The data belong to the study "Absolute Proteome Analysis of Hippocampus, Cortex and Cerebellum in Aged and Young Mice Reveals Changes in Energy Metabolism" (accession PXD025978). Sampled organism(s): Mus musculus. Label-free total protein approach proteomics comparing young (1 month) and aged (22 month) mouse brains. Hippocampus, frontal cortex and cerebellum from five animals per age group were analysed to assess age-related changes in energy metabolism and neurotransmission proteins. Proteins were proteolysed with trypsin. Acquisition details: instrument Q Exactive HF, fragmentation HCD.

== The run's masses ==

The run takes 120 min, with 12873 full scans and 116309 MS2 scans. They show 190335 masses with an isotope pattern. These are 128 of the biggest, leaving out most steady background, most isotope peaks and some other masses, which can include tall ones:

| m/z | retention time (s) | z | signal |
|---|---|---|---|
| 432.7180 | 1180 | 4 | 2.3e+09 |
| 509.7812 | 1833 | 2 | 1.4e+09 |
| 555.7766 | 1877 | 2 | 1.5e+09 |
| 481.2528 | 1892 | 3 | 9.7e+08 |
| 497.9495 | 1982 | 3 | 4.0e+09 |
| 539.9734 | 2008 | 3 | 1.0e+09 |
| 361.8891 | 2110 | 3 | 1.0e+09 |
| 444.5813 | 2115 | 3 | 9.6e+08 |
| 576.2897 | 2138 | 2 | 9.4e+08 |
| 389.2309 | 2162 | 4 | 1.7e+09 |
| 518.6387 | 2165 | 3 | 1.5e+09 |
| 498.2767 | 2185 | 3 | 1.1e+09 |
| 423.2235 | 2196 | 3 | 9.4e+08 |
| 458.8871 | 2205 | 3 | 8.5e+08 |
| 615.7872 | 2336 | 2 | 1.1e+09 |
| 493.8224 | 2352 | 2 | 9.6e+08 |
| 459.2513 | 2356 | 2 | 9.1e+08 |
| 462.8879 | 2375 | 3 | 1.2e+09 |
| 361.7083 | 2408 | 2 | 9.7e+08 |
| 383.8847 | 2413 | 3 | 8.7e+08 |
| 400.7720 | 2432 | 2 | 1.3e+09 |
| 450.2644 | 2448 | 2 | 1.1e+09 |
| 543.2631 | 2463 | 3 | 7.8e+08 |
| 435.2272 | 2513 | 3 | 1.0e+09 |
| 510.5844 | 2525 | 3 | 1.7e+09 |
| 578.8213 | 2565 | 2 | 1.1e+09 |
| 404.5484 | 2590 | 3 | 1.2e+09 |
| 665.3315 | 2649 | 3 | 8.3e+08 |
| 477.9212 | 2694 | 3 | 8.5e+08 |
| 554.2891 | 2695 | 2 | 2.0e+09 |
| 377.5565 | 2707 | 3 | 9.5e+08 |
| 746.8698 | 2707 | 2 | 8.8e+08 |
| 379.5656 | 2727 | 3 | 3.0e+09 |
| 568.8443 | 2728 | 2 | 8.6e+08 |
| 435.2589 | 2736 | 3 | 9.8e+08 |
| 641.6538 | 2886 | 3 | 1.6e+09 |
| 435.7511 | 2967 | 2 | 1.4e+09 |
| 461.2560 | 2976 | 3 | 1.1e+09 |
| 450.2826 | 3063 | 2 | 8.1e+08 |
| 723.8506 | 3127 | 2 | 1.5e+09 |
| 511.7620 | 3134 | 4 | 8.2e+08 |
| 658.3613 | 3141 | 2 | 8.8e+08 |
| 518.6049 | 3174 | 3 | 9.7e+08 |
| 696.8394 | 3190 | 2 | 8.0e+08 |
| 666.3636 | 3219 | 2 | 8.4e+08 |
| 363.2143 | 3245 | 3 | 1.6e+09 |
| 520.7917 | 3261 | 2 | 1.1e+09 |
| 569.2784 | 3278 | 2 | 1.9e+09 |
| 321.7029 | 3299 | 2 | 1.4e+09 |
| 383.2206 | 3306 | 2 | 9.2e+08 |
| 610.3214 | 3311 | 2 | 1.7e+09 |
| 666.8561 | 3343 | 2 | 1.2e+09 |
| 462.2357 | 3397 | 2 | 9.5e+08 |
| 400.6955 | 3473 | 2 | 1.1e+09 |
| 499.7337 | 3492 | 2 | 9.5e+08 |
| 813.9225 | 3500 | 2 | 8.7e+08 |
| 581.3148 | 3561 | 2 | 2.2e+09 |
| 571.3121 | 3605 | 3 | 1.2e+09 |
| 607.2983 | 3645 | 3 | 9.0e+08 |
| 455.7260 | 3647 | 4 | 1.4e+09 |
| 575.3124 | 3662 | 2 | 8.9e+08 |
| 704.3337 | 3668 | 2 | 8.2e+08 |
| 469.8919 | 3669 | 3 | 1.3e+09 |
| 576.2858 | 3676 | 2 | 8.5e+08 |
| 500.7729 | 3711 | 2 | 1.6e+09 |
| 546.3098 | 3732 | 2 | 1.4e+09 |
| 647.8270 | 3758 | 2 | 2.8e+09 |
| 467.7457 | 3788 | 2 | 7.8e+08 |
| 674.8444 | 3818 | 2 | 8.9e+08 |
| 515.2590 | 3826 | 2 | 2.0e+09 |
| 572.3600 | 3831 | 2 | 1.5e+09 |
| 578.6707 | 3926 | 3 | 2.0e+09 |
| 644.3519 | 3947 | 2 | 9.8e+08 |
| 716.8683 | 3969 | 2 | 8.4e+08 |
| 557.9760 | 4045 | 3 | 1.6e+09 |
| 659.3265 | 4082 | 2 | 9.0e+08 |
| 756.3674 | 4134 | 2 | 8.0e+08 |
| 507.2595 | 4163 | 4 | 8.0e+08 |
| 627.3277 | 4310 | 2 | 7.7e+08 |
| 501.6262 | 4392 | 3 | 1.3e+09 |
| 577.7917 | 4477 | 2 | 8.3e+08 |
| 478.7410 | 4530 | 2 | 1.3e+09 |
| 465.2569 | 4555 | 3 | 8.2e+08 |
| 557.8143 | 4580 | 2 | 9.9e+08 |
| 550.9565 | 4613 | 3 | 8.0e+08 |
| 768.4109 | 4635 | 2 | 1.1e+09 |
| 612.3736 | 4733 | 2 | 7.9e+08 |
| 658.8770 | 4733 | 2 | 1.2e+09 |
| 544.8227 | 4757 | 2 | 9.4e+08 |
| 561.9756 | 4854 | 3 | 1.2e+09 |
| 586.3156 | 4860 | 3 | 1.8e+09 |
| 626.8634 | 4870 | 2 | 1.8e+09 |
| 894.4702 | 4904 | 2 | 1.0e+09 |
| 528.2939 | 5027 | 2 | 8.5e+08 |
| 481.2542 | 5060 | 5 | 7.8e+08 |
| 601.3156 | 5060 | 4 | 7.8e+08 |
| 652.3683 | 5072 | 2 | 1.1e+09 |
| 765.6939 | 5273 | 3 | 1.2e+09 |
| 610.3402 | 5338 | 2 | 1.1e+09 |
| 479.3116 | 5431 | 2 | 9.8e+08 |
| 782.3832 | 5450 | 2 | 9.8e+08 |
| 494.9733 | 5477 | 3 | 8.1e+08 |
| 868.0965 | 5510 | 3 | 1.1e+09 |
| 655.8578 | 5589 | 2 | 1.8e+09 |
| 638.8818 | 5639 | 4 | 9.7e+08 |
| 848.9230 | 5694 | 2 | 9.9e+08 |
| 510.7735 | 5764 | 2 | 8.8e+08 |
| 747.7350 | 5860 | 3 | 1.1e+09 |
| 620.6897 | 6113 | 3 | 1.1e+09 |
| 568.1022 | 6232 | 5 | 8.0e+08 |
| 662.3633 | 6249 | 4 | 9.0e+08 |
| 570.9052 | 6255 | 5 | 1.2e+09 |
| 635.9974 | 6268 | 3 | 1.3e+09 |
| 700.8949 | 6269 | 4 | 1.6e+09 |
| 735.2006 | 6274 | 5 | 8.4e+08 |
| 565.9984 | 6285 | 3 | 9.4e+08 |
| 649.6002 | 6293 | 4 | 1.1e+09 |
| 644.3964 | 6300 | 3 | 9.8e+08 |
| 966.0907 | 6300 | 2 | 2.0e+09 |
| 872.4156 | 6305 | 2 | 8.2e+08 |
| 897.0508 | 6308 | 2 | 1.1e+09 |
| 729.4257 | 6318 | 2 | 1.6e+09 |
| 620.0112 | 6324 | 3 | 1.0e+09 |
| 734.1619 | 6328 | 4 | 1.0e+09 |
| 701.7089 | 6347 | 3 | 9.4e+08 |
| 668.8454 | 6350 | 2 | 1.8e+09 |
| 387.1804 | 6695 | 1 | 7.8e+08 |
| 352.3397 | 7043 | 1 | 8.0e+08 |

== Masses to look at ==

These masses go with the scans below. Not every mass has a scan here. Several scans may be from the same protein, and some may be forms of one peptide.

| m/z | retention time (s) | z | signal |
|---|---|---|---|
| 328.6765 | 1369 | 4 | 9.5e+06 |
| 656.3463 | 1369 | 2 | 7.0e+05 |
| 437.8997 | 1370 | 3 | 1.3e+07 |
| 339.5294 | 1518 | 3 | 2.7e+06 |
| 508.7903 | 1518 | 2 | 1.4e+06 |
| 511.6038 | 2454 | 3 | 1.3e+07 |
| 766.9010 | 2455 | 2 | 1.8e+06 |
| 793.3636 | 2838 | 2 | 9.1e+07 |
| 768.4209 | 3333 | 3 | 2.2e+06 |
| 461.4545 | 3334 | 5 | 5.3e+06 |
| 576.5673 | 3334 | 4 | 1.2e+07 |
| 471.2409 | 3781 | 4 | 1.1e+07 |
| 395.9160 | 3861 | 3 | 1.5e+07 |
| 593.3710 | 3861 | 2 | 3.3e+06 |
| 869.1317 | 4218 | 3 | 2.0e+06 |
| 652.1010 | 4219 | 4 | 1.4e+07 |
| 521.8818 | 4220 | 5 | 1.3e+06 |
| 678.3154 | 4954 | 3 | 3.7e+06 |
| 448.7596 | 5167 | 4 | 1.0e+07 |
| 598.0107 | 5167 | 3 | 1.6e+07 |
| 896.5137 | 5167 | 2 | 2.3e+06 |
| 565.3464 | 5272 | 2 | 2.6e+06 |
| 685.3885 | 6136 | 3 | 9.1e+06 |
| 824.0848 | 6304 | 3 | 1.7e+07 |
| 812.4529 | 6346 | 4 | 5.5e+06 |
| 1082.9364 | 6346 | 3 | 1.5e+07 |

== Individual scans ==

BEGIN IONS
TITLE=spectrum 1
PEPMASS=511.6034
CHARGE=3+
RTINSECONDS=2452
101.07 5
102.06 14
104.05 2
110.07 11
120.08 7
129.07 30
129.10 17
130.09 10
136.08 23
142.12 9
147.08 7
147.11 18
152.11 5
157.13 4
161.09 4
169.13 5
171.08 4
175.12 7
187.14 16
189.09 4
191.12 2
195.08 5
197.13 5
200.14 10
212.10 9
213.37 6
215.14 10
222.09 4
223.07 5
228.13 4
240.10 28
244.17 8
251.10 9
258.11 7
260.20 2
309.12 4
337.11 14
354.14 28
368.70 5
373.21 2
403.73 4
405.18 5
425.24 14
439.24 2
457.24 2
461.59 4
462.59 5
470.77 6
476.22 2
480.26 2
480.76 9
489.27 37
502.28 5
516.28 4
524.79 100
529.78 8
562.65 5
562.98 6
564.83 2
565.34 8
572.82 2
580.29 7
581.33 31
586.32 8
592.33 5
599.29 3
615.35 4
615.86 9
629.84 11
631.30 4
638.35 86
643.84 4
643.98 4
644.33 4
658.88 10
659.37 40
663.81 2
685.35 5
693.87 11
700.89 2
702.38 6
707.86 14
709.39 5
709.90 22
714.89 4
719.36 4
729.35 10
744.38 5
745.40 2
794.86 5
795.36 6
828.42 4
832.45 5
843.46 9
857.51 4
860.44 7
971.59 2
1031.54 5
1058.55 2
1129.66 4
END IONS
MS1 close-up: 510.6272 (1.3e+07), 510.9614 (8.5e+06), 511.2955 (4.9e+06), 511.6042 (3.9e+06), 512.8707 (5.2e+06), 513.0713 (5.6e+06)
Annotation: 175.12 (y1); 580.29 (y4); 368.70 (y5^2); 425.24 (y6^2); 489.27 (y7^2); 524.79 (y8^2); 581.33 (y9^2); 638.35 (y10^2); 702.38 (y11^2); 258.11 (b2); 719.36 (y5-17); 832.45 (y6-17); 480.76 (y7-17^2); 1031.54 (y8-17); 516.28 (y8-17^2); 572.82 (y9-17^2); 629.84 (y10-17^2); 693.87 (y11-17^2); 240.10 (b2-18); 354.14 (b3-18); 102.06 (a1); 200.14 (internal NL-28); 228.13 (internal NL); 101.07 (imm. Q); 136.08 (imm. Y)
Putative peptide: EQNLAQLRYNQR
Confidence: 99%
Source protein: Medium-chain acyl-CoA ligase ACSF2, mitochondrial (Acsf2, Q8VCW8)

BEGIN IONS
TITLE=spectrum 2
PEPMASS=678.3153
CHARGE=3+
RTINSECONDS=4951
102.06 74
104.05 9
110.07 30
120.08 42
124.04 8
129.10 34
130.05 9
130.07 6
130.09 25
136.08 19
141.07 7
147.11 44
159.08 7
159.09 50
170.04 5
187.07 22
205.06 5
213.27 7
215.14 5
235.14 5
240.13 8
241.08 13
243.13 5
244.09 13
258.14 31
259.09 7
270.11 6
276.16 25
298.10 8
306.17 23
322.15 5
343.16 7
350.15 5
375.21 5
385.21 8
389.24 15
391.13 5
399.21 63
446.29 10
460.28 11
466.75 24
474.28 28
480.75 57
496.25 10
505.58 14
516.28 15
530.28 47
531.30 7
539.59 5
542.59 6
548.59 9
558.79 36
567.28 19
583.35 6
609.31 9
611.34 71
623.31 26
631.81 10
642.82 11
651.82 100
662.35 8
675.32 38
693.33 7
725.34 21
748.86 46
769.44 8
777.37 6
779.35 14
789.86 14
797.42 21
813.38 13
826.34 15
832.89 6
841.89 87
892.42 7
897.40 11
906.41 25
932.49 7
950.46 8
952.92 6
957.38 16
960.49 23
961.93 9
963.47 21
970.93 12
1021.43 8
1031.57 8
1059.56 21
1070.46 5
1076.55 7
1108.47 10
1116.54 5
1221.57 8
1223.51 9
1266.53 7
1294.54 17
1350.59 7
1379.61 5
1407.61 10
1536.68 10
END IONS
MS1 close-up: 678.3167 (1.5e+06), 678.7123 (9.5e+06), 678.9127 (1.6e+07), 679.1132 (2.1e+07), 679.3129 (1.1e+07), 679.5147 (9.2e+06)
Annotation: 147.11 (y1); 826.34 (y7); 957.38 (y8); 1070.46 (y9); 350.15 (b2); 779.35 (b6); 892.42 (b7); 963.47 (b8); 1076.55 (b9); 129.10 (y1-18); 130.09 (y1-17); 322.15 (a2); 102.06 (imm. E); 104.05 (imm. M); 120.08 (imm. F); 136.08 (imm. Y); 159.09 (imm. W)
Putative peptide: WYRTGDIALMDEQGFCK
Confidence: 90%
Source protein: Medium-chain acyl-CoA ligase ACSF2, mitochondrial (Acsf2, Q8VCW8)
Looks chimeric with: RAFVHWYVGEGM[Oxidation]EEGEFSEAREDMAALEK [z=5] - 276.16 (y2); 375.21 (b3); 389.24 (y3); 460.28 (y4); 474.28 (b4); 611.34 (b5); 662.35 (y6); 797.42 (b6); 960.49 (b7); 1059.56 (b8)

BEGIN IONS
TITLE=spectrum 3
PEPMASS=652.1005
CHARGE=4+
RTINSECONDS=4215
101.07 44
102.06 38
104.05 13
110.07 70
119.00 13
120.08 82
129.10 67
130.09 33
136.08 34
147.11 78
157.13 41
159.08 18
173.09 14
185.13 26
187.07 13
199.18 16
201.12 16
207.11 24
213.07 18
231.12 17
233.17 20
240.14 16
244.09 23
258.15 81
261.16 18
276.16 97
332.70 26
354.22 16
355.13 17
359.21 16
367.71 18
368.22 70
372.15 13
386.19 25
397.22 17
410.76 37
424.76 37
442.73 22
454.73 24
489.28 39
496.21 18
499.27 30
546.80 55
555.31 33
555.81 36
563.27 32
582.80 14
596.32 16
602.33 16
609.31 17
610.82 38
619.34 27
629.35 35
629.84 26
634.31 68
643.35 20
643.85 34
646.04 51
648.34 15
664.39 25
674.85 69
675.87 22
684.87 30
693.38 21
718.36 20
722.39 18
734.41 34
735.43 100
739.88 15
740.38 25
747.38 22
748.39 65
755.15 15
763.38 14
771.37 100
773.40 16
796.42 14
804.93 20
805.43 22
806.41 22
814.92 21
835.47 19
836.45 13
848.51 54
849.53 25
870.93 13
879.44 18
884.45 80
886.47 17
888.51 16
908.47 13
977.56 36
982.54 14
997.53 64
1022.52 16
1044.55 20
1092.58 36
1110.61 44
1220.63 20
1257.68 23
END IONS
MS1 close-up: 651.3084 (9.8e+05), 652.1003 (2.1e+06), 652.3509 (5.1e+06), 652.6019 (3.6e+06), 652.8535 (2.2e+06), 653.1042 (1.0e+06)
Annotation: 147.11 (y1); 276.16 (y2); 563.27 (y5); 634.31 (y6); 771.37 (y7); 386.19 (y7^2); 884.45 (y8); 442.73 (y8^2); 997.53 (y9); 499.27 (y9^2); 1110.61 (y10); 555.81 (y10^2); 1257.68 (y11); 629.35 (y11^2); 693.38 (y12^2); 814.92 (y14^2); 879.44 (y15^2); 185.13 (b2); 664.39 (b6); 332.70 (b6^2); 735.43 (b7); 368.22 (b7^2); 848.51 (b8); 424.76 (b8^2); 977.56 (b9); 489.28 (b9^2); 1092.58 (b10); 546.80 (b10^2); 1220.63 (b11); 610.82 (b11^2); 674.85 (b12^2); 748.39 (b13^2); 804.93 (b14^2); 129.10 (y1-18); 130.09 (y1-17); 258.15 (y2-18); 684.87 (y12-17^2); 870.93 (y15-17^2); 359.21 (b7-18^2); 796.42 (b14-17^2); 157.13 (a2); 159.08 (internal SA); 173.09 (internal AT); 187.07 (internal AD); 244.09 (internal DQ); 372.15 (internal DQQ); 101.07 (imm. Q); 102.06 (imm. E); 110.07 (imm. H); 120.08 (imm. F); 805.43 (b14^2 iso1)
Putative peptide: LAHRVSALEDQQFLIIHATADEK
Confidence: 99%
Source protein: A-type potassium channel modulatory protein DPP6 (Dpp6, Q9Z218)

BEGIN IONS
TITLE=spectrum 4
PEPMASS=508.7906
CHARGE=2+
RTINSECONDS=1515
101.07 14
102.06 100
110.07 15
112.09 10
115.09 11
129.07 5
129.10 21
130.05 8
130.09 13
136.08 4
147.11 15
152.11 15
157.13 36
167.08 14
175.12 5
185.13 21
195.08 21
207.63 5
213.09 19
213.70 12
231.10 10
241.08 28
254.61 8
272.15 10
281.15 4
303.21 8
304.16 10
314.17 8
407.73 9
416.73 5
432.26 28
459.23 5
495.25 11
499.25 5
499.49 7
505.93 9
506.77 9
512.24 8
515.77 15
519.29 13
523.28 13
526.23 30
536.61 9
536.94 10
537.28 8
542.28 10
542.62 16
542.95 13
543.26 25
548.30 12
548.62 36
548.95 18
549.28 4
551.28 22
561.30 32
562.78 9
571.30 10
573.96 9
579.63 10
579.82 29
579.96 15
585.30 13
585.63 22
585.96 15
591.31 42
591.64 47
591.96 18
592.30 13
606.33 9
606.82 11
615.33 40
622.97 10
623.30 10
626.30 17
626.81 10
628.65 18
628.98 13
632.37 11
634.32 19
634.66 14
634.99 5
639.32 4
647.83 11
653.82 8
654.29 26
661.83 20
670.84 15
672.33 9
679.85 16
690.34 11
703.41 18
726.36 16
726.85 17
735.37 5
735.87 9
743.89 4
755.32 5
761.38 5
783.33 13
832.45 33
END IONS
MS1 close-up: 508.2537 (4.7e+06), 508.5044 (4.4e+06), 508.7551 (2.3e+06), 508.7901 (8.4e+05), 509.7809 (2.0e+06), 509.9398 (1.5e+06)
Annotation: 147.11 (y1); 432.26 (y3); 519.29 (y4); 632.37 (y5); 703.41 (y6); 832.45 (y7); 416.73 (y7^2); 185.13 (b2); 314.17 (b3); 129.10 (y1-18); 130.09 (y1-17); 407.73 (y7-18^2); 157.13 (a2); 102.06 (imm. E); 112.09 (imm. R-17)
Putative peptide: ALEAISREK
Confidence: 90%
Source protein: Medium-chain acyl-CoA ligase ACSF2, mitochondrial (Acsf2, Q8VCW8)

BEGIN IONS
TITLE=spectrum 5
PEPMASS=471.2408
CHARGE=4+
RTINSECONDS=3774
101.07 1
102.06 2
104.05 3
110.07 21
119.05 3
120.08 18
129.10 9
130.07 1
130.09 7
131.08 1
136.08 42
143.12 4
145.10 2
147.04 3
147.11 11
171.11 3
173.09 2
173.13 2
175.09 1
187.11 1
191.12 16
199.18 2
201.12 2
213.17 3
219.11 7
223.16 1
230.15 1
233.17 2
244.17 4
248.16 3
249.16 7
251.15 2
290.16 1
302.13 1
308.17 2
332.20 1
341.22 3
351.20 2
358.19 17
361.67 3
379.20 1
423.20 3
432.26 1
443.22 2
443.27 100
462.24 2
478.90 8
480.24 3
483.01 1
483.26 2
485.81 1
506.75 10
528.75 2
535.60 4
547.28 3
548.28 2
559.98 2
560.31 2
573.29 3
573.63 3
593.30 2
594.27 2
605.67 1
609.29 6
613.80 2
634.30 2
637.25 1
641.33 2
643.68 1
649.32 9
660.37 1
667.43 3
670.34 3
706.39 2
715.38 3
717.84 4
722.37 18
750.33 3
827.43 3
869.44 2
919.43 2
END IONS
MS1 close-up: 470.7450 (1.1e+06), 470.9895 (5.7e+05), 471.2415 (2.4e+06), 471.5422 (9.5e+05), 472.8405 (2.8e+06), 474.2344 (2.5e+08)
Annotation: 147.11 (y1); 248.16 (y2); 379.20 (y3); 506.75 (y8^2); 649.32 (y11^2); 717.84 (y12^2); 478.90 (y12^3); 535.60 (y14^3); 573.29 (y15^3); 129.10 (y1-18); 130.09 (y1-17); 230.15 (y2-18); 249.16 (a2); 308.17 (internal GLH); 423.20 (internal HGLD); 102.06 (imm. E); 104.05 (imm. M); 110.07 (imm. H); 136.08 (imm. Y)
Putative peptide: YLGLHGLDNRAYEMTK picked at isotope +1
Confidence: 99%
Source protein: A-type potassium channel modulatory protein DPP6 (Dpp6, Q9Z218)

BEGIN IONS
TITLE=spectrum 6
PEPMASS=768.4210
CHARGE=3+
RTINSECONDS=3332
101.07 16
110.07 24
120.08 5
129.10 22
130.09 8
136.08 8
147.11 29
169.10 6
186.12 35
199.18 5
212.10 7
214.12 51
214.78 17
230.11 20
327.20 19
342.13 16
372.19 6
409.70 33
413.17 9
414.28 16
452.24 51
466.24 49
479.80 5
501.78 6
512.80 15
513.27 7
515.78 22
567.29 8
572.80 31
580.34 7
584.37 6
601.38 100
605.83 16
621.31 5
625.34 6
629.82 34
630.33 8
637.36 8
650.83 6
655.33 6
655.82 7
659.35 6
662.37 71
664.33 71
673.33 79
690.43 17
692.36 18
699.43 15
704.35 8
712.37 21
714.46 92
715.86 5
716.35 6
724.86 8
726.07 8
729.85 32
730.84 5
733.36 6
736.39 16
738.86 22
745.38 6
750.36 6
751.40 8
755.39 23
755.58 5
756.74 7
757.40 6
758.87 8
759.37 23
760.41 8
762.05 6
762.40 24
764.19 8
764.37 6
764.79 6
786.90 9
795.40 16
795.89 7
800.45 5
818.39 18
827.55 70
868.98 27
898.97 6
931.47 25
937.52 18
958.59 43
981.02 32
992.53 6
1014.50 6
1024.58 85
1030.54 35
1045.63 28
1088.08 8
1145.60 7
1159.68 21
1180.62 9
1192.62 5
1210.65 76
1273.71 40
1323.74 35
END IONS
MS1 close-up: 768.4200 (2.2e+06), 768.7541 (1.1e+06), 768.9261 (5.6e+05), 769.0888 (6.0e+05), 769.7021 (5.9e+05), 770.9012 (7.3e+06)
Annotation: 147.11 (y1); 601.38 (y5); 714.46 (y6); 827.55 (y7); 414.28 (y7^2); 958.59 (y8); 479.80 (y8^2); 1045.63 (y9); 1159.68 (y10); 580.34 (y10^2); 1273.71 (y11); 637.36 (y11^2); 800.45 (y14^2); 868.98 (y15^2); 937.52 (y16^2); 981.02 (y17^2); 1088.08 (y19^2); 230.11 (b3); 567.29 (b6); 704.35 (b7); 818.39 (b8); 409.70 (b8^2); 931.47 (b9); 466.24 (b9^2); 1030.54 (b10); 515.78 (b10^2); 572.80 (b11^2); 629.82 (b12^2); 673.33 (b13^2); 738.86 (b14^2); 795.40 (b15^2); 129.10 (y1-18); 130.09 (y1-17); 212.10 (b3-18); 621.31 (b12-17^2); 664.33 (b13-18^2); 729.85 (b14-18^2); 101.07 (a2); 186.12 (internal VN-28); 214.12 (internal VN); 327.20 (internal NIV); 110.07 (imm. H)
Putative peptide: GATLSHHNIVNNSMLIGQRLK
Confidence: 99%
Source protein: Medium-chain acyl-CoA ligase ACSF2, mitochondrial (Acsf2, Q8VCW8)

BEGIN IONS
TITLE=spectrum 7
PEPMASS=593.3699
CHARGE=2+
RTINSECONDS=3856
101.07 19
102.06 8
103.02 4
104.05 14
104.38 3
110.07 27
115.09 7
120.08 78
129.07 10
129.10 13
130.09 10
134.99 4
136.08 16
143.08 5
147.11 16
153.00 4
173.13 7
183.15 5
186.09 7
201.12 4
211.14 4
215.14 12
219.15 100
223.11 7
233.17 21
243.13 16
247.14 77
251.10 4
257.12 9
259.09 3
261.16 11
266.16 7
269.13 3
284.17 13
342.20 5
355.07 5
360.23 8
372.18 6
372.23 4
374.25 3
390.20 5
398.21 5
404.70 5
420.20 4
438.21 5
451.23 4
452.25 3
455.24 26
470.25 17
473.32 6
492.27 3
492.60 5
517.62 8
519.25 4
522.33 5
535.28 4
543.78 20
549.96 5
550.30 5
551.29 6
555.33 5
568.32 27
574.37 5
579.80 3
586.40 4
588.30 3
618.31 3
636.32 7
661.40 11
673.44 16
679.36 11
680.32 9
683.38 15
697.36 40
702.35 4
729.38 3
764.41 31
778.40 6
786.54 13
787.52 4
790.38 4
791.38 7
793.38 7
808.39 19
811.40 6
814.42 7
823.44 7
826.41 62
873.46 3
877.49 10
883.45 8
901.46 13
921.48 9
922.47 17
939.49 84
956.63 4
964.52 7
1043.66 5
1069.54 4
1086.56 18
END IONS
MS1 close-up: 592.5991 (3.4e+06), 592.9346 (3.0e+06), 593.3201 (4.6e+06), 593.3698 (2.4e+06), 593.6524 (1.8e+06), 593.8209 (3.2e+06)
Annotation: 147.11 (y1); 473.32 (y4); 586.40 (y5); 673.44 (y6); 956.63 (y9); 1043.66 (y10); 522.33 (y10^2); 143.08 (b2); 129.10 (y1-18); 130.09 (y1-17); 269.13 (b4-18); 115.09 (a2)
Putative peptide: AASGLLSIGLRK
Confidence: 90%
Source protein: Medium-chain acyl-CoA ligase ACSF2, mitochondrial (Acsf2, Q8VCW8)

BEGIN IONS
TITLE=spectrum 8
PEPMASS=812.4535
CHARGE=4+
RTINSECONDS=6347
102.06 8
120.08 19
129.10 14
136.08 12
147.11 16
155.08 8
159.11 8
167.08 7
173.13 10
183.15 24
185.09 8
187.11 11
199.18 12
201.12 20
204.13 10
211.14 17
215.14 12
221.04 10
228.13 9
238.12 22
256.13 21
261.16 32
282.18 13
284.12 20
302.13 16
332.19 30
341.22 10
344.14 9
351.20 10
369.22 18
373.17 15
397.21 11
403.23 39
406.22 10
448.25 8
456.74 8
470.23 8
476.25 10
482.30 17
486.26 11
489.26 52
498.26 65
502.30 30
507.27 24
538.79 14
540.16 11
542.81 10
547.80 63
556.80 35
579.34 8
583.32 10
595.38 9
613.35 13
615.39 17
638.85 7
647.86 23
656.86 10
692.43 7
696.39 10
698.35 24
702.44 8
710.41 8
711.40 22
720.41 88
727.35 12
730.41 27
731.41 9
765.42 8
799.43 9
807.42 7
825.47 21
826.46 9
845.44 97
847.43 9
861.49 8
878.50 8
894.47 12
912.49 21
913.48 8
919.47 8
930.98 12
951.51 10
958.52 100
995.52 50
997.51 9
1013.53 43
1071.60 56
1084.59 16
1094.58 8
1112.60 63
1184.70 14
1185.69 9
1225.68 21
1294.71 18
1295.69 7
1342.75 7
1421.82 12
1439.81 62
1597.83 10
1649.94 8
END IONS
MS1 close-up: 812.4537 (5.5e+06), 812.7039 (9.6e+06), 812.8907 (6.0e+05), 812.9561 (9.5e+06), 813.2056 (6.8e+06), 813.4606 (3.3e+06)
Annotation: 147.11 (y1); 204.13 (y2); 261.16 (y3); 332.19 (y4); 403.23 (y5); 502.30 (y6); 615.39 (y7); 730.41 (y8); 845.44 (y9); 958.52 (y10); 1071.60 (y11); 1184.70 (y12); 1342.75 (y14); 1439.81 (y15); 720.41 (y15^2); 1649.94 (y17); 825.47 (y17^2); 486.26 (b4); 583.32 (b5); 698.35 (b6); 406.22 (b7^2); 912.49 (b8); 456.74 (b8^2); 1013.53 (b9); 507.27 (b9^2); 1112.60 (b10); 556.80 (b10^2); 1225.68 (b11); 656.86 (b12^2); 1597.83 (b15); 799.43 (b15^2); 129.10 (y1-18); 187.11 (y2-17); 1421.82 (y15-18); 711.40 (y15-18^2); 397.21 (b7-18^2); 894.47 (b8-18); 995.52 (b9-18); 498.26 (b9-18^2); 1094.58 (b10-18); 547.80 (b10-18^2); 1294.71 (b12-18); 1295.69 (b12-17); 647.86 (b12-18^2); 155.08 (internal PG); 173.13 (internal TV-28); 183.15 (internal LP-28); 201.12 (internal TV); 211.14 (internal LP); 215.14 (internal LT); 238.12 (internal PGT-18); 256.13 (internal PGT); 282.18 (internal APL); 284.12 (internal DAP); 302.13 (internal SVD); 344.14 (internal LDD); 369.22 (internal LPGT); 373.17 (internal SVDA); 482.30 (internal PGTLL); 595.38 (internal PGTLLL); 102.06 (imm. E)
Putative peptide: SERLPDLTTVISVDAPLPGTLLLDDIVAAGGK
Confidence: 99%
Source protein: Medium-chain acyl-CoA ligase ACSF2, mitochondrial (Acsf2, Q8VCW8)

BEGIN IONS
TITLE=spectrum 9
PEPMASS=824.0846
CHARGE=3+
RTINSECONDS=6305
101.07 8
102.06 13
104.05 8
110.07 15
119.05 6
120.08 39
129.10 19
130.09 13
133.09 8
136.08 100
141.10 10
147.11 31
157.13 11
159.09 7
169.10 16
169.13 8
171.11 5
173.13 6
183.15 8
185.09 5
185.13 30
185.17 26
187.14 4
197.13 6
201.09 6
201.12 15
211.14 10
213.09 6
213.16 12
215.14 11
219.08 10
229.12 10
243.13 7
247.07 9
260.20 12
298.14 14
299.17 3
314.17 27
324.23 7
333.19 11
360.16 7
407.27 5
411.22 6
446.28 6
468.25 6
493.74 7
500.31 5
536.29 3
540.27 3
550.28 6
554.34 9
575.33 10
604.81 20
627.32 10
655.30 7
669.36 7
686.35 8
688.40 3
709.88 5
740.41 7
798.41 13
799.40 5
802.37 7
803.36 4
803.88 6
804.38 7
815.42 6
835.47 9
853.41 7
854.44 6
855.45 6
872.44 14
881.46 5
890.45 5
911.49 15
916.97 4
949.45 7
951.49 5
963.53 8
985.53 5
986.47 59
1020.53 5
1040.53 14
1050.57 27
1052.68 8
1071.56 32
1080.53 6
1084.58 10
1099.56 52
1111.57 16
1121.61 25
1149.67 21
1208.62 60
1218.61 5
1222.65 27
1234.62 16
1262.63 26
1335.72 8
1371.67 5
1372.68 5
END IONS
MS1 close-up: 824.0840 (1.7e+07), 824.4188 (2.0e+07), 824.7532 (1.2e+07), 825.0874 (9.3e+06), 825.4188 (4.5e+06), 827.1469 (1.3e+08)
Annotation: 147.11 (y1); 260.20 (y2); 407.27 (y3); 554.34 (y4); 669.36 (y5); 798.41 (y6); 911.49 (y7); 1040.53 (y8); 1111.57 (y9); 1208.62 (y10); 604.81 (y10^2); 1371.67 (y11); 686.35 (y11^2); 247.07 (b2); 360.16 (b3); 872.44 (b8); 986.47 (b9); 493.74 (b9^2); 1099.56 (b10); 550.28 (b10^2); 1262.63 (b11); 129.10 (y1-18); 130.09 (y1-17); 219.08 (a2); 1071.56 (a10); 1234.62 (a11); 141.10 (internal PA-28); 169.10 (internal PA); 201.09 (internal AE); 215.14 (internal EL-28); 243.13 (internal EL); 298.14 (internal PAE); 314.17 (internal AEL); 411.22 (internal PAEL); 540.27 (internal PAELE); 655.30 (internal PAELED); 102.06 (imm. E); 104.05 (imm. M); 120.08 (imm. F); 136.08 (imm. Y); 1372.68 (y11 iso1)
Putative peptide: DMIIRGGENIYPAELEDFFLK
Confidence: 99%
Source protein: Medium-chain acyl-CoA ligase ACSF2, mitochondrial (Acsf2, Q8VCW8)

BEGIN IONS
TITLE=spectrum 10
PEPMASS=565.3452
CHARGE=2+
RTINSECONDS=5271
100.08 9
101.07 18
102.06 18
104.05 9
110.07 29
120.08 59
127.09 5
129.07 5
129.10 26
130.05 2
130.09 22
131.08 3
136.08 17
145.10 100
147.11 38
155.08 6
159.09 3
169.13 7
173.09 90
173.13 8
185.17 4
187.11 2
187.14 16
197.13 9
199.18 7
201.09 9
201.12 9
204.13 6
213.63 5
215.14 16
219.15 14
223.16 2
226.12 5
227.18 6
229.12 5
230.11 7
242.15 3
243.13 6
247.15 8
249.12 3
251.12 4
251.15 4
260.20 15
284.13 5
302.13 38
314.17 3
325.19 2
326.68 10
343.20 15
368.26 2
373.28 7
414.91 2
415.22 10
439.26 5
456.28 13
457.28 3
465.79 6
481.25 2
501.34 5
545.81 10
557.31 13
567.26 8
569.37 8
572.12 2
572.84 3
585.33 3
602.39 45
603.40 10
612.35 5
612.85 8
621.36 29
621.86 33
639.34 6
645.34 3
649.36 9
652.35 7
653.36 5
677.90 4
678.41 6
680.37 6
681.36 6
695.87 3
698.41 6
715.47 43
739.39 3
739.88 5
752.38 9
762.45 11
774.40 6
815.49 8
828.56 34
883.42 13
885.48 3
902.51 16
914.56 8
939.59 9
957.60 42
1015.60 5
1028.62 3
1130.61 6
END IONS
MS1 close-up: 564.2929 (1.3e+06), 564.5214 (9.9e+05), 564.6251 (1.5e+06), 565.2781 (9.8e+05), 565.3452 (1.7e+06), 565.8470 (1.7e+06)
Annotation: 147.11 (y1); 260.20 (y2); 373.28 (y3); 501.34 (y4); 602.39 (y5); 715.47 (y6); 828.56 (y7); 957.60 (y8); 173.09 (b2); 302.13 (b3); 415.22 (b4); 129.10 (y1-18); 130.09 (y1-17); 939.59 (y8-18); 155.08 (b2-18); 145.10 (a2); 187.14 (internal IT-28); 197.13 (internal IT-18); 199.18 (internal LI-28); 201.09 (internal AE); 215.14 (internal IT); 227.18 (internal LI); 230.11 (internal TQ); 242.15 (internal QL); 243.13 (internal EL); 314.17 (internal AEL); 325.19 (internal ITQ-18); 343.20 (internal ITQ); 456.28 (internal LITQ); 101.07 (imm. Q); 102.06 (imm. E)
Putative peptide: TAELITQLIK
Confidence: 99%
Source protein: A-type potassium channel modulatory protein DPP6 (Dpp6, Q9Z218)

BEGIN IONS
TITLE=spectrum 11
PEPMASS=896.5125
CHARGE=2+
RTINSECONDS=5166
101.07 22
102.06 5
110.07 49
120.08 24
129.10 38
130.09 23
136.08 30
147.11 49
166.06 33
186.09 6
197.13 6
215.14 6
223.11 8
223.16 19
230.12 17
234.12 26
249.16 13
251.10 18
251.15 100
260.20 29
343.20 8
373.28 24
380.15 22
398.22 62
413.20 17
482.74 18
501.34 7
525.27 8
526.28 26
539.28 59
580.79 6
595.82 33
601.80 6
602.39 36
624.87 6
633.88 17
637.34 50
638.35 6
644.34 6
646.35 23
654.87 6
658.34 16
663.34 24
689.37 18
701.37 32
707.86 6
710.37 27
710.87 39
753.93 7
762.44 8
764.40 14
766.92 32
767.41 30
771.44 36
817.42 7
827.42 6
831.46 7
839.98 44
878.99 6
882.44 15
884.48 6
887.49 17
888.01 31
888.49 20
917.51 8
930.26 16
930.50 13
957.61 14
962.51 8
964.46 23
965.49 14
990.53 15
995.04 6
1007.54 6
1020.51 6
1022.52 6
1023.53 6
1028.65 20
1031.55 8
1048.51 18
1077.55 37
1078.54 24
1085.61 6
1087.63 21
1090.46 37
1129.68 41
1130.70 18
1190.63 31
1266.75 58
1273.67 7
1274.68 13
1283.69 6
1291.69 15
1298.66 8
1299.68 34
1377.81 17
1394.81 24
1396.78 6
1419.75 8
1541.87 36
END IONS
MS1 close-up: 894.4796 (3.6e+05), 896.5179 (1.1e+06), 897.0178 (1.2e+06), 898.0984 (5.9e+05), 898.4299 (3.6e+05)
Against scan 10, this peptide measures about 662.33 Da heavier. The peaks in common include that scan's y1, y2, y3, y4 and y5. Shifted by that mass: that scan's b3 to 964.46 (b8 here), b4 to 1077.55 (b9 here).
Annotation: 147.11 (y1); 260.20 (y2); 373.28 (y3); 501.34 (y4); 602.39 (y5); 1028.65 (y9); 1129.68 (y10); 1266.75 (y11); 633.88 (y11^2); 1394.81 (y12); 1541.87 (y13); 771.44 (y13^2); 839.98 (y14^2); 251.15 (b2); 398.22 (b3); 526.28 (b4); 663.34 (b5); 964.46 (b8); 482.74 (b8^2); 1077.55 (b9); 539.28 (b9^2); 1190.63 (b10); 595.82 (b10^2); 1291.69 (b11); 646.35 (b11^2); 1419.75 (b12); 710.37 (b12^2); 766.92 (b13^2); 129.10 (y1-18); 130.09 (y1-17); 624.87 (y11-18^2); 762.44 (y13-18^2); 831.46 (y14-17^2); 817.42 (b7-18); 1273.67 (b11-18); 637.34 (b11-18^2); 701.37 (b12-18^2); 223.16 (a2); 888.01 (precursor-17^2); 197.13 (internal IT-18); 215.14 (internal IT); 230.12 (internal TQ); 343.20 (internal ITQ); 413.20 (internal HFQ); 101.07 (imm. Q); 102.06 (imm. E); 110.07 (imm. H); 120.08 (imm. F); 710.87 (b12^2 iso1)
Putative peptide: IHFQHTAELITQLIK
Confidence: 99%
Source protein: A-type potassium channel modulatory protein DPP6 (Dpp6, Q9Z218)

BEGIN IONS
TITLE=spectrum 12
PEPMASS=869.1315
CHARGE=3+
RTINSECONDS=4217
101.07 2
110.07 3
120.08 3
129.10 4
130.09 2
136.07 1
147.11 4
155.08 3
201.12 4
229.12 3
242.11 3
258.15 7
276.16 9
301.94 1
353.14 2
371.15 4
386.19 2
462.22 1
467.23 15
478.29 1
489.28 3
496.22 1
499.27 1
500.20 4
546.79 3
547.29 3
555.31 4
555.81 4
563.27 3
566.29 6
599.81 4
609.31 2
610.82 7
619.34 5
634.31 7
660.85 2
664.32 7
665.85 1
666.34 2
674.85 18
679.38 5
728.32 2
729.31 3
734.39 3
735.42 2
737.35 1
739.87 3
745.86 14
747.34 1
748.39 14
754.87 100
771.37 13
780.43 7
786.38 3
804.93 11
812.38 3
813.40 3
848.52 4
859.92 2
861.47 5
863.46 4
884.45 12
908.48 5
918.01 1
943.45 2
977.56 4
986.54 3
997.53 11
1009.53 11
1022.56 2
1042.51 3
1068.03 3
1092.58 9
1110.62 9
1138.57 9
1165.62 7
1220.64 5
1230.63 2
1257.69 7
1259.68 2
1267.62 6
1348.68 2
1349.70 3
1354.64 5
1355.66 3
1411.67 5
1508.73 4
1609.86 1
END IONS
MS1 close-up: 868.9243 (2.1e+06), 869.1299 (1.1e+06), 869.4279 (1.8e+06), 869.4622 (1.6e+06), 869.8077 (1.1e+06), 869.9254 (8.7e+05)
Same neutral mass as scan 3, at another charge and at about the same time. Recurring here: that scan's y7, y7^2, y8, y9, y9^2, y10, y10^2 and y11.
Annotation: 147.11 (y1); 276.16 (y2); 462.22 (y4); 563.27 (y5); 634.31 (y6); 771.37 (y7); 386.19 (y7^2); 884.45 (y8); 997.53 (y9); 499.27 (y9^2); 1110.62 (y10); 555.81 (y10^2); 1257.69 (y11); 478.29 (b4); 848.52 (b8); 977.56 (b9); 489.28 (b9^2); 1092.58 (b10); 546.79 (b10^2); 1220.64 (b11); 610.82 (b11^2); 674.85 (b12^2); 748.39 (b13^2); 804.93 (b14^2); 861.47 (b15^2); 918.01 (b16^2); 986.54 (b17^2); 1165.62 (b21^2); 129.10 (y1-18); 130.09 (y1-17); 258.15 (y2-18); 547.29 (y10-17^2); 665.85 (b12-18^2); 666.34 (b12-17^2); 739.87 (b13-17^2); 863.46 (precursor-17^3); 101.07 (imm. Q); 110.07 (imm. H); 120.08 (imm. F)
Putative peptide: LAHRVSALEDQQFLIIHATADEK
Confidence: 99%
Source protein: A-type potassium channel modulatory protein DPP6 (Dpp6, Q9Z218)

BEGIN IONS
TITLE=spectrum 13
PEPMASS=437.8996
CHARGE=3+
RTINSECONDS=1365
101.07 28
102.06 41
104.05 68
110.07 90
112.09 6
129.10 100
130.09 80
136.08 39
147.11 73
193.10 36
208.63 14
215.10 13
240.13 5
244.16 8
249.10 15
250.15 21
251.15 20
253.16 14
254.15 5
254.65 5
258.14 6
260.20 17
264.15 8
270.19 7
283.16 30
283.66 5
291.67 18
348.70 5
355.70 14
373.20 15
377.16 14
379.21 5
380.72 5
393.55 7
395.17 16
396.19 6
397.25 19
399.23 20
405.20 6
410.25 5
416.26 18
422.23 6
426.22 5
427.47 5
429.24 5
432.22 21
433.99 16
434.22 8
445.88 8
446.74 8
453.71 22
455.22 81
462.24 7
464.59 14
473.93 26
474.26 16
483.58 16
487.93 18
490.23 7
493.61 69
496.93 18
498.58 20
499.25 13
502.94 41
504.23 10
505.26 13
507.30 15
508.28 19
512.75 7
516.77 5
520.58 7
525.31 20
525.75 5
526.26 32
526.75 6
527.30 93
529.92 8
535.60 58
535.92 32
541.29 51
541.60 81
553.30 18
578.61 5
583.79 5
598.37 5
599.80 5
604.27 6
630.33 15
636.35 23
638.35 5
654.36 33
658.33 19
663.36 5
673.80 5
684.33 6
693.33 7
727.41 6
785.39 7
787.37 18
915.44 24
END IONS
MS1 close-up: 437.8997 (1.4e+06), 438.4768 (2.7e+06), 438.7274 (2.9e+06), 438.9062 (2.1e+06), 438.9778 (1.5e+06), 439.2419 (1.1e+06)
Annotation: 147.11 (y1); 260.20 (y2); 397.25 (y3); 525.31 (y4); 654.36 (y5); 785.39 (y6); 599.80 (y9^2); 270.19 (b2); 399.23 (b3); 527.30 (b4); 264.15 (b4^2); 658.33 (b5); 787.37 (b6); 915.44 (b7); 526.75 (b8^2); 129.10 (y1-18); 130.09 (y1-17); 507.30 (y4-18); 508.28 (y4-17); 254.65 (y4-17^2); 636.35 (y5-18); 512.75 (y8-18^2); 253.16 (b2-17); 630.33 (a5); 432.22 (precursor-17^3); 377.16 (internal EQH-18); 379.21 (internal QHL); 395.17 (internal EQH); 101.07 (imm. Q); 102.06 (imm. E); 104.05 (imm. M); 110.07 (imm. H); 112.09 (imm. R-17)
Putative peptide: LREQMEQHLK
Confidence: 99%
Source protein: Medium-chain acyl-CoA ligase ACSF2, mitochondrial (Acsf2, Q8VCW8)

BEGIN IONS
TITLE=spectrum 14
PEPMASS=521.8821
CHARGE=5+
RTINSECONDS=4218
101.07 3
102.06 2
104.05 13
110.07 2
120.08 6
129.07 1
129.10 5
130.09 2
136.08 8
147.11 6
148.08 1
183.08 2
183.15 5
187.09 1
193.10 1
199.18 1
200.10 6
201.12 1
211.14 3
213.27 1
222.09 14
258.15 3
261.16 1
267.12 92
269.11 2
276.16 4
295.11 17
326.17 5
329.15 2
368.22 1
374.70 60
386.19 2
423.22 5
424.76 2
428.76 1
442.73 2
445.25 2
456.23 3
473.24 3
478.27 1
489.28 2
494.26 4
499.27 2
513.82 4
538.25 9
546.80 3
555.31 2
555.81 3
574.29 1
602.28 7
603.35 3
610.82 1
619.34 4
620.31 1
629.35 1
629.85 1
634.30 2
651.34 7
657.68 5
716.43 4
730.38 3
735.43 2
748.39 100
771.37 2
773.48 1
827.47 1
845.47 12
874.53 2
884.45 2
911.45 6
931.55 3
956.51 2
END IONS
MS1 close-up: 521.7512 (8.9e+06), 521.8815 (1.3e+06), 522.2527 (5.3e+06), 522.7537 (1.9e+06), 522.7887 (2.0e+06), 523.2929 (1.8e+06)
The same neutral mass as scan 3, in a different charge state and at about the same time. The peaks in common include scan 3's y6, y7, y7^2, y8, y8^2, y9^2, y10^2 and y11^2.
Annotation: 147.11 (y1); 276.16 (y2); 634.30 (y6); 771.37 (y7); 386.19 (y7^2); 884.45 (y8); 442.73 (y8^2); 499.27 (y9^2); 555.81 (y10^2); 629.35 (y11^2); 735.43 (b7); 368.22 (b7^2); 424.76 (b8^2); 489.28 (b9^2); 546.80 (b10^2); 610.82 (b11^2); 748.39 (b13^2); 129.10 (y1-18); 130.09 (y1-17); 258.15 (y2-18); 187.09 (y3-18^2); 101.07 (imm. Q); 102.06 (imm. E); 110.07 (imm. H); 120.08 (imm. F); 629.85 (y11^2 iso1)
Putative peptide: LAHRVSALEDQQFLIIHATADEK
Confidence: 99%
Source protein: A-type potassium channel modulatory protein DPP6 (Dpp6, Q9Z218)
Looks chimeric with: MYPIDFEK [z=2] - 295.11 (b2); 423.22 (y3); 538.25 (y4); 651.34 (y5); 911.45 (y7)

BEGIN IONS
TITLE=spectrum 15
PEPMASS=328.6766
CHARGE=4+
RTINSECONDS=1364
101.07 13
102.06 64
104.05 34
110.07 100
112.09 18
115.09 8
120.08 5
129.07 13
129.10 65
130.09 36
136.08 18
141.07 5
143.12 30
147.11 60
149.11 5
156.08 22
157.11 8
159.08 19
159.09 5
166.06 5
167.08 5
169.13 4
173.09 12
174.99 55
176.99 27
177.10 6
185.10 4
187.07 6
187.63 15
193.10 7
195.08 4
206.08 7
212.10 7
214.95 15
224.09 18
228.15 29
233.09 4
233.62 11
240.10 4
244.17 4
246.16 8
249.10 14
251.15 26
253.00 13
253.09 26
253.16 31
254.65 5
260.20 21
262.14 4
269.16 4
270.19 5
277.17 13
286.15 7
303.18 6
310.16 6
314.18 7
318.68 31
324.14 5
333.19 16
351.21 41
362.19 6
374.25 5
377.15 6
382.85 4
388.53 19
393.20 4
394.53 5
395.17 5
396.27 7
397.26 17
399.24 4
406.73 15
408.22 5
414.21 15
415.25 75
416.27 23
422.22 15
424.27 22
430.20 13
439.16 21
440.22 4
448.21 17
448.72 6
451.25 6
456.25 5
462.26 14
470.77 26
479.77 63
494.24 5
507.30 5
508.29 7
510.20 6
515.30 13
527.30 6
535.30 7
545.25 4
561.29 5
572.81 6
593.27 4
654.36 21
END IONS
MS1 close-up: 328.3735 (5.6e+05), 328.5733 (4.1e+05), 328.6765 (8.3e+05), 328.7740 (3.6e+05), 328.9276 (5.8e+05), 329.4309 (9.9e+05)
The same neutral mass as scan 13, in a different charge state and at about the same time. Shared peaks include scan 13's b2, b3, b4, y1, y2, y3 and y5.
Annotation: 147.11 (y1); 260.20 (y2); 397.26 (y3); 654.36 (y5); 393.20 (y6^2); 270.19 (b2); 399.24 (b3); 527.30 (b4); 129.10 (y1-18); 130.09 (y1-17); 507.30 (y4-18); 508.29 (y4-17); 254.65 (y4-17^2); 318.68 (y5-18^2); 448.72 (y7-17^2); 253.16 (b2-17); 395.17 (internal EQH); 414.21 (internal REQ); 545.25 (internal REQM); 101.07 (imm. Q); 102.06 (imm. E); 104.05 (imm. M); 110.07 (imm. H); 112.09 (imm. R-17)
Putative peptide: LREQMEQHLK
Confidence: 99%
Source protein: Medium-chain acyl-CoA ligase ACSF2, mitochondrial (Acsf2, Q8VCW8)

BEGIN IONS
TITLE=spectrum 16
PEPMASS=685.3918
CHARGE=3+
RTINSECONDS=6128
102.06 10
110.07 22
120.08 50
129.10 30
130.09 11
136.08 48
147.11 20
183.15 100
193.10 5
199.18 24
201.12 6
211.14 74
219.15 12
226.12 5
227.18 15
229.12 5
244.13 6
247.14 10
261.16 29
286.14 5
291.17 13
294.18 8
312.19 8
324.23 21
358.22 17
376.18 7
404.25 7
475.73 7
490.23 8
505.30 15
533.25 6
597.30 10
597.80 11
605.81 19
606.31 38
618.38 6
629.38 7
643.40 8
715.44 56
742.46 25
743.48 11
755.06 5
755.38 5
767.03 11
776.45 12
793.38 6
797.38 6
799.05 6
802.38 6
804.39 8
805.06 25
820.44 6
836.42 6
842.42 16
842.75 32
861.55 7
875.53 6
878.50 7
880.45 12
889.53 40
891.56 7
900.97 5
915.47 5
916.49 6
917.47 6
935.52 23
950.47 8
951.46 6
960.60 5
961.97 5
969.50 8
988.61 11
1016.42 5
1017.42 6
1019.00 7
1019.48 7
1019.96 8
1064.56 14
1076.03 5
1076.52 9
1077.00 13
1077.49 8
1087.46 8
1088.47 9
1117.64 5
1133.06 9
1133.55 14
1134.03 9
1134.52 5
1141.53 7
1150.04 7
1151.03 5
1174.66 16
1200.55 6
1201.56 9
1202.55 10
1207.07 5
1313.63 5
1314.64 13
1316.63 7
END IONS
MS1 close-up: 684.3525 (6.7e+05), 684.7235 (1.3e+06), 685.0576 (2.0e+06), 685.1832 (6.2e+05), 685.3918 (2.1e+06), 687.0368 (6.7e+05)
Annotation: 147.11 (y1); 291.17 (y3); 404.25 (y4); 505.30 (y5); 618.38 (y6); 715.44 (y7); 358.22 (y7^2); 878.50 (y8); 935.52 (y9); 1064.56 (y10); 211.14 (b2); 742.46 (b6); 889.53 (b7); 1117.64 (b9); 1174.66 (b10); 129.10 (y1-18); 130.09 (y1-17); 183.15 (a2); 201.12 (internal IS); 219.15 (internal VF-28); 229.12 (internal VE); 247.14 (internal VF); 286.14 (internal VEG); 294.18 (internal PLT-18); 312.19 (internal PLT); 629.38 (internal PRYIV); 776.45 (internal PRYIVF); 102.06 (imm. E); 120.08 (imm. F); 136.08 (imm. Y)
Putative peptide: IPRYIVFVEGYPLTISGK picked at isotope +2
Confidence: 99%
Source protein: Medium-chain acyl-CoA ligase ACSF2, mitochondrial (Acsf2, Q8VCW8)

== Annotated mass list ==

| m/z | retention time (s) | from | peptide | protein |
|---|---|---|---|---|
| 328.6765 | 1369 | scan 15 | LREQMEQHLK | Acsf2 |
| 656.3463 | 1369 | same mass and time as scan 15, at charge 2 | LREQMEQHLK | Acsf2 |
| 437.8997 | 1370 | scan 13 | LREQMEQHLK | Acsf2 |
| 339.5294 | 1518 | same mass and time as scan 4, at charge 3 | ALEAISREK | Acsf2 |
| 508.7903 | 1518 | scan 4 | ALEAISREK | Acsf2 |
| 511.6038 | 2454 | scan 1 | EQNLAQLRYNQR | Acsf2 |
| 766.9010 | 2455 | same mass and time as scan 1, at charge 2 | EQNLAQLRYNQR | Acsf2 |
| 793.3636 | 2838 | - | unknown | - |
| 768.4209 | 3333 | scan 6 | GATLSHHNIVNNSMLIGQRLK | Acsf2 |
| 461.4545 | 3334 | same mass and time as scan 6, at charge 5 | GATLSHHNIVNNSMLIGQRLK | Acsf2 |
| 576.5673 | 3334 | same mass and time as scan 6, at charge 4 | GATLSHHNIVNNSMLIGQRLK | Acsf2 |
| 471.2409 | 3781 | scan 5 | YLGLHGLDNRAYEMTK picked at isotope +1 | Dpp6 |
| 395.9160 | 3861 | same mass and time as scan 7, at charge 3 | AASGLLSIGLRK | Acsf2 |
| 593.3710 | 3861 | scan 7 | AASGLLSIGLRK | Acsf2 |
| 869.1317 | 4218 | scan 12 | LAHRVSALEDQQFLIIHATADEK | Dpp6 |
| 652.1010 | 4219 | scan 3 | LAHRVSALEDQQFLIIHATADEK | Dpp6 |
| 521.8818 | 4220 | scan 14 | LAHRVSALEDQQFLIIHATADEK | Dpp6 |
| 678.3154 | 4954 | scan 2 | WYRTGDIALMDEQGFCK | Acsf2 |
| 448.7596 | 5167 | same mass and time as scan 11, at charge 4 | IHFQHTAELITQLIK | Dpp6 |
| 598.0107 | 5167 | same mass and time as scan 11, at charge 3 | IHFQHTAELITQLIK | Dpp6 |
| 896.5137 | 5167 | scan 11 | IHFQHTAELITQLIK | Dpp6 |
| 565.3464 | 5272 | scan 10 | TAELITQLIK | Dpp6 |
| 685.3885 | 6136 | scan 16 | IPRYIVFVEGYPLTISGK picked at isotope +2 | Acsf2 |
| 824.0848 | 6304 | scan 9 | DMIIRGGENIYPAELEDFFLK | Acsf2 |
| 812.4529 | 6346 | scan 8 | SERLPDLTTVISVDAPLPGTLLLDDIVAAGGK | Acsf2 |
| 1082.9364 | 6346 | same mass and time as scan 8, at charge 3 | SERLPDLTTVISVDAPLPGTLLLDDIVAAGGK | Acsf2 |

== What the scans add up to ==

- Scans 1, 2, 4, 6, 7, 8, 9, 13, 15 and 16: 9 peptides of Medium-chain acyl-CoA ligase ACSF2, mitochondrial (Acsf2, Q8VCW8). These scans cover residues 112-123, 207-250, 272-292, 341-349, 488-504, 511-531, 582-599 and 605-614 of its 615 residues.
- Scans 3, 5, 10, 11, 12 and 14: 4 peptides of A-type potassium channel modulatory protein DPP6 (Dpp6, Q9Z218). These scans cover residues 695-748 of its 804 residues.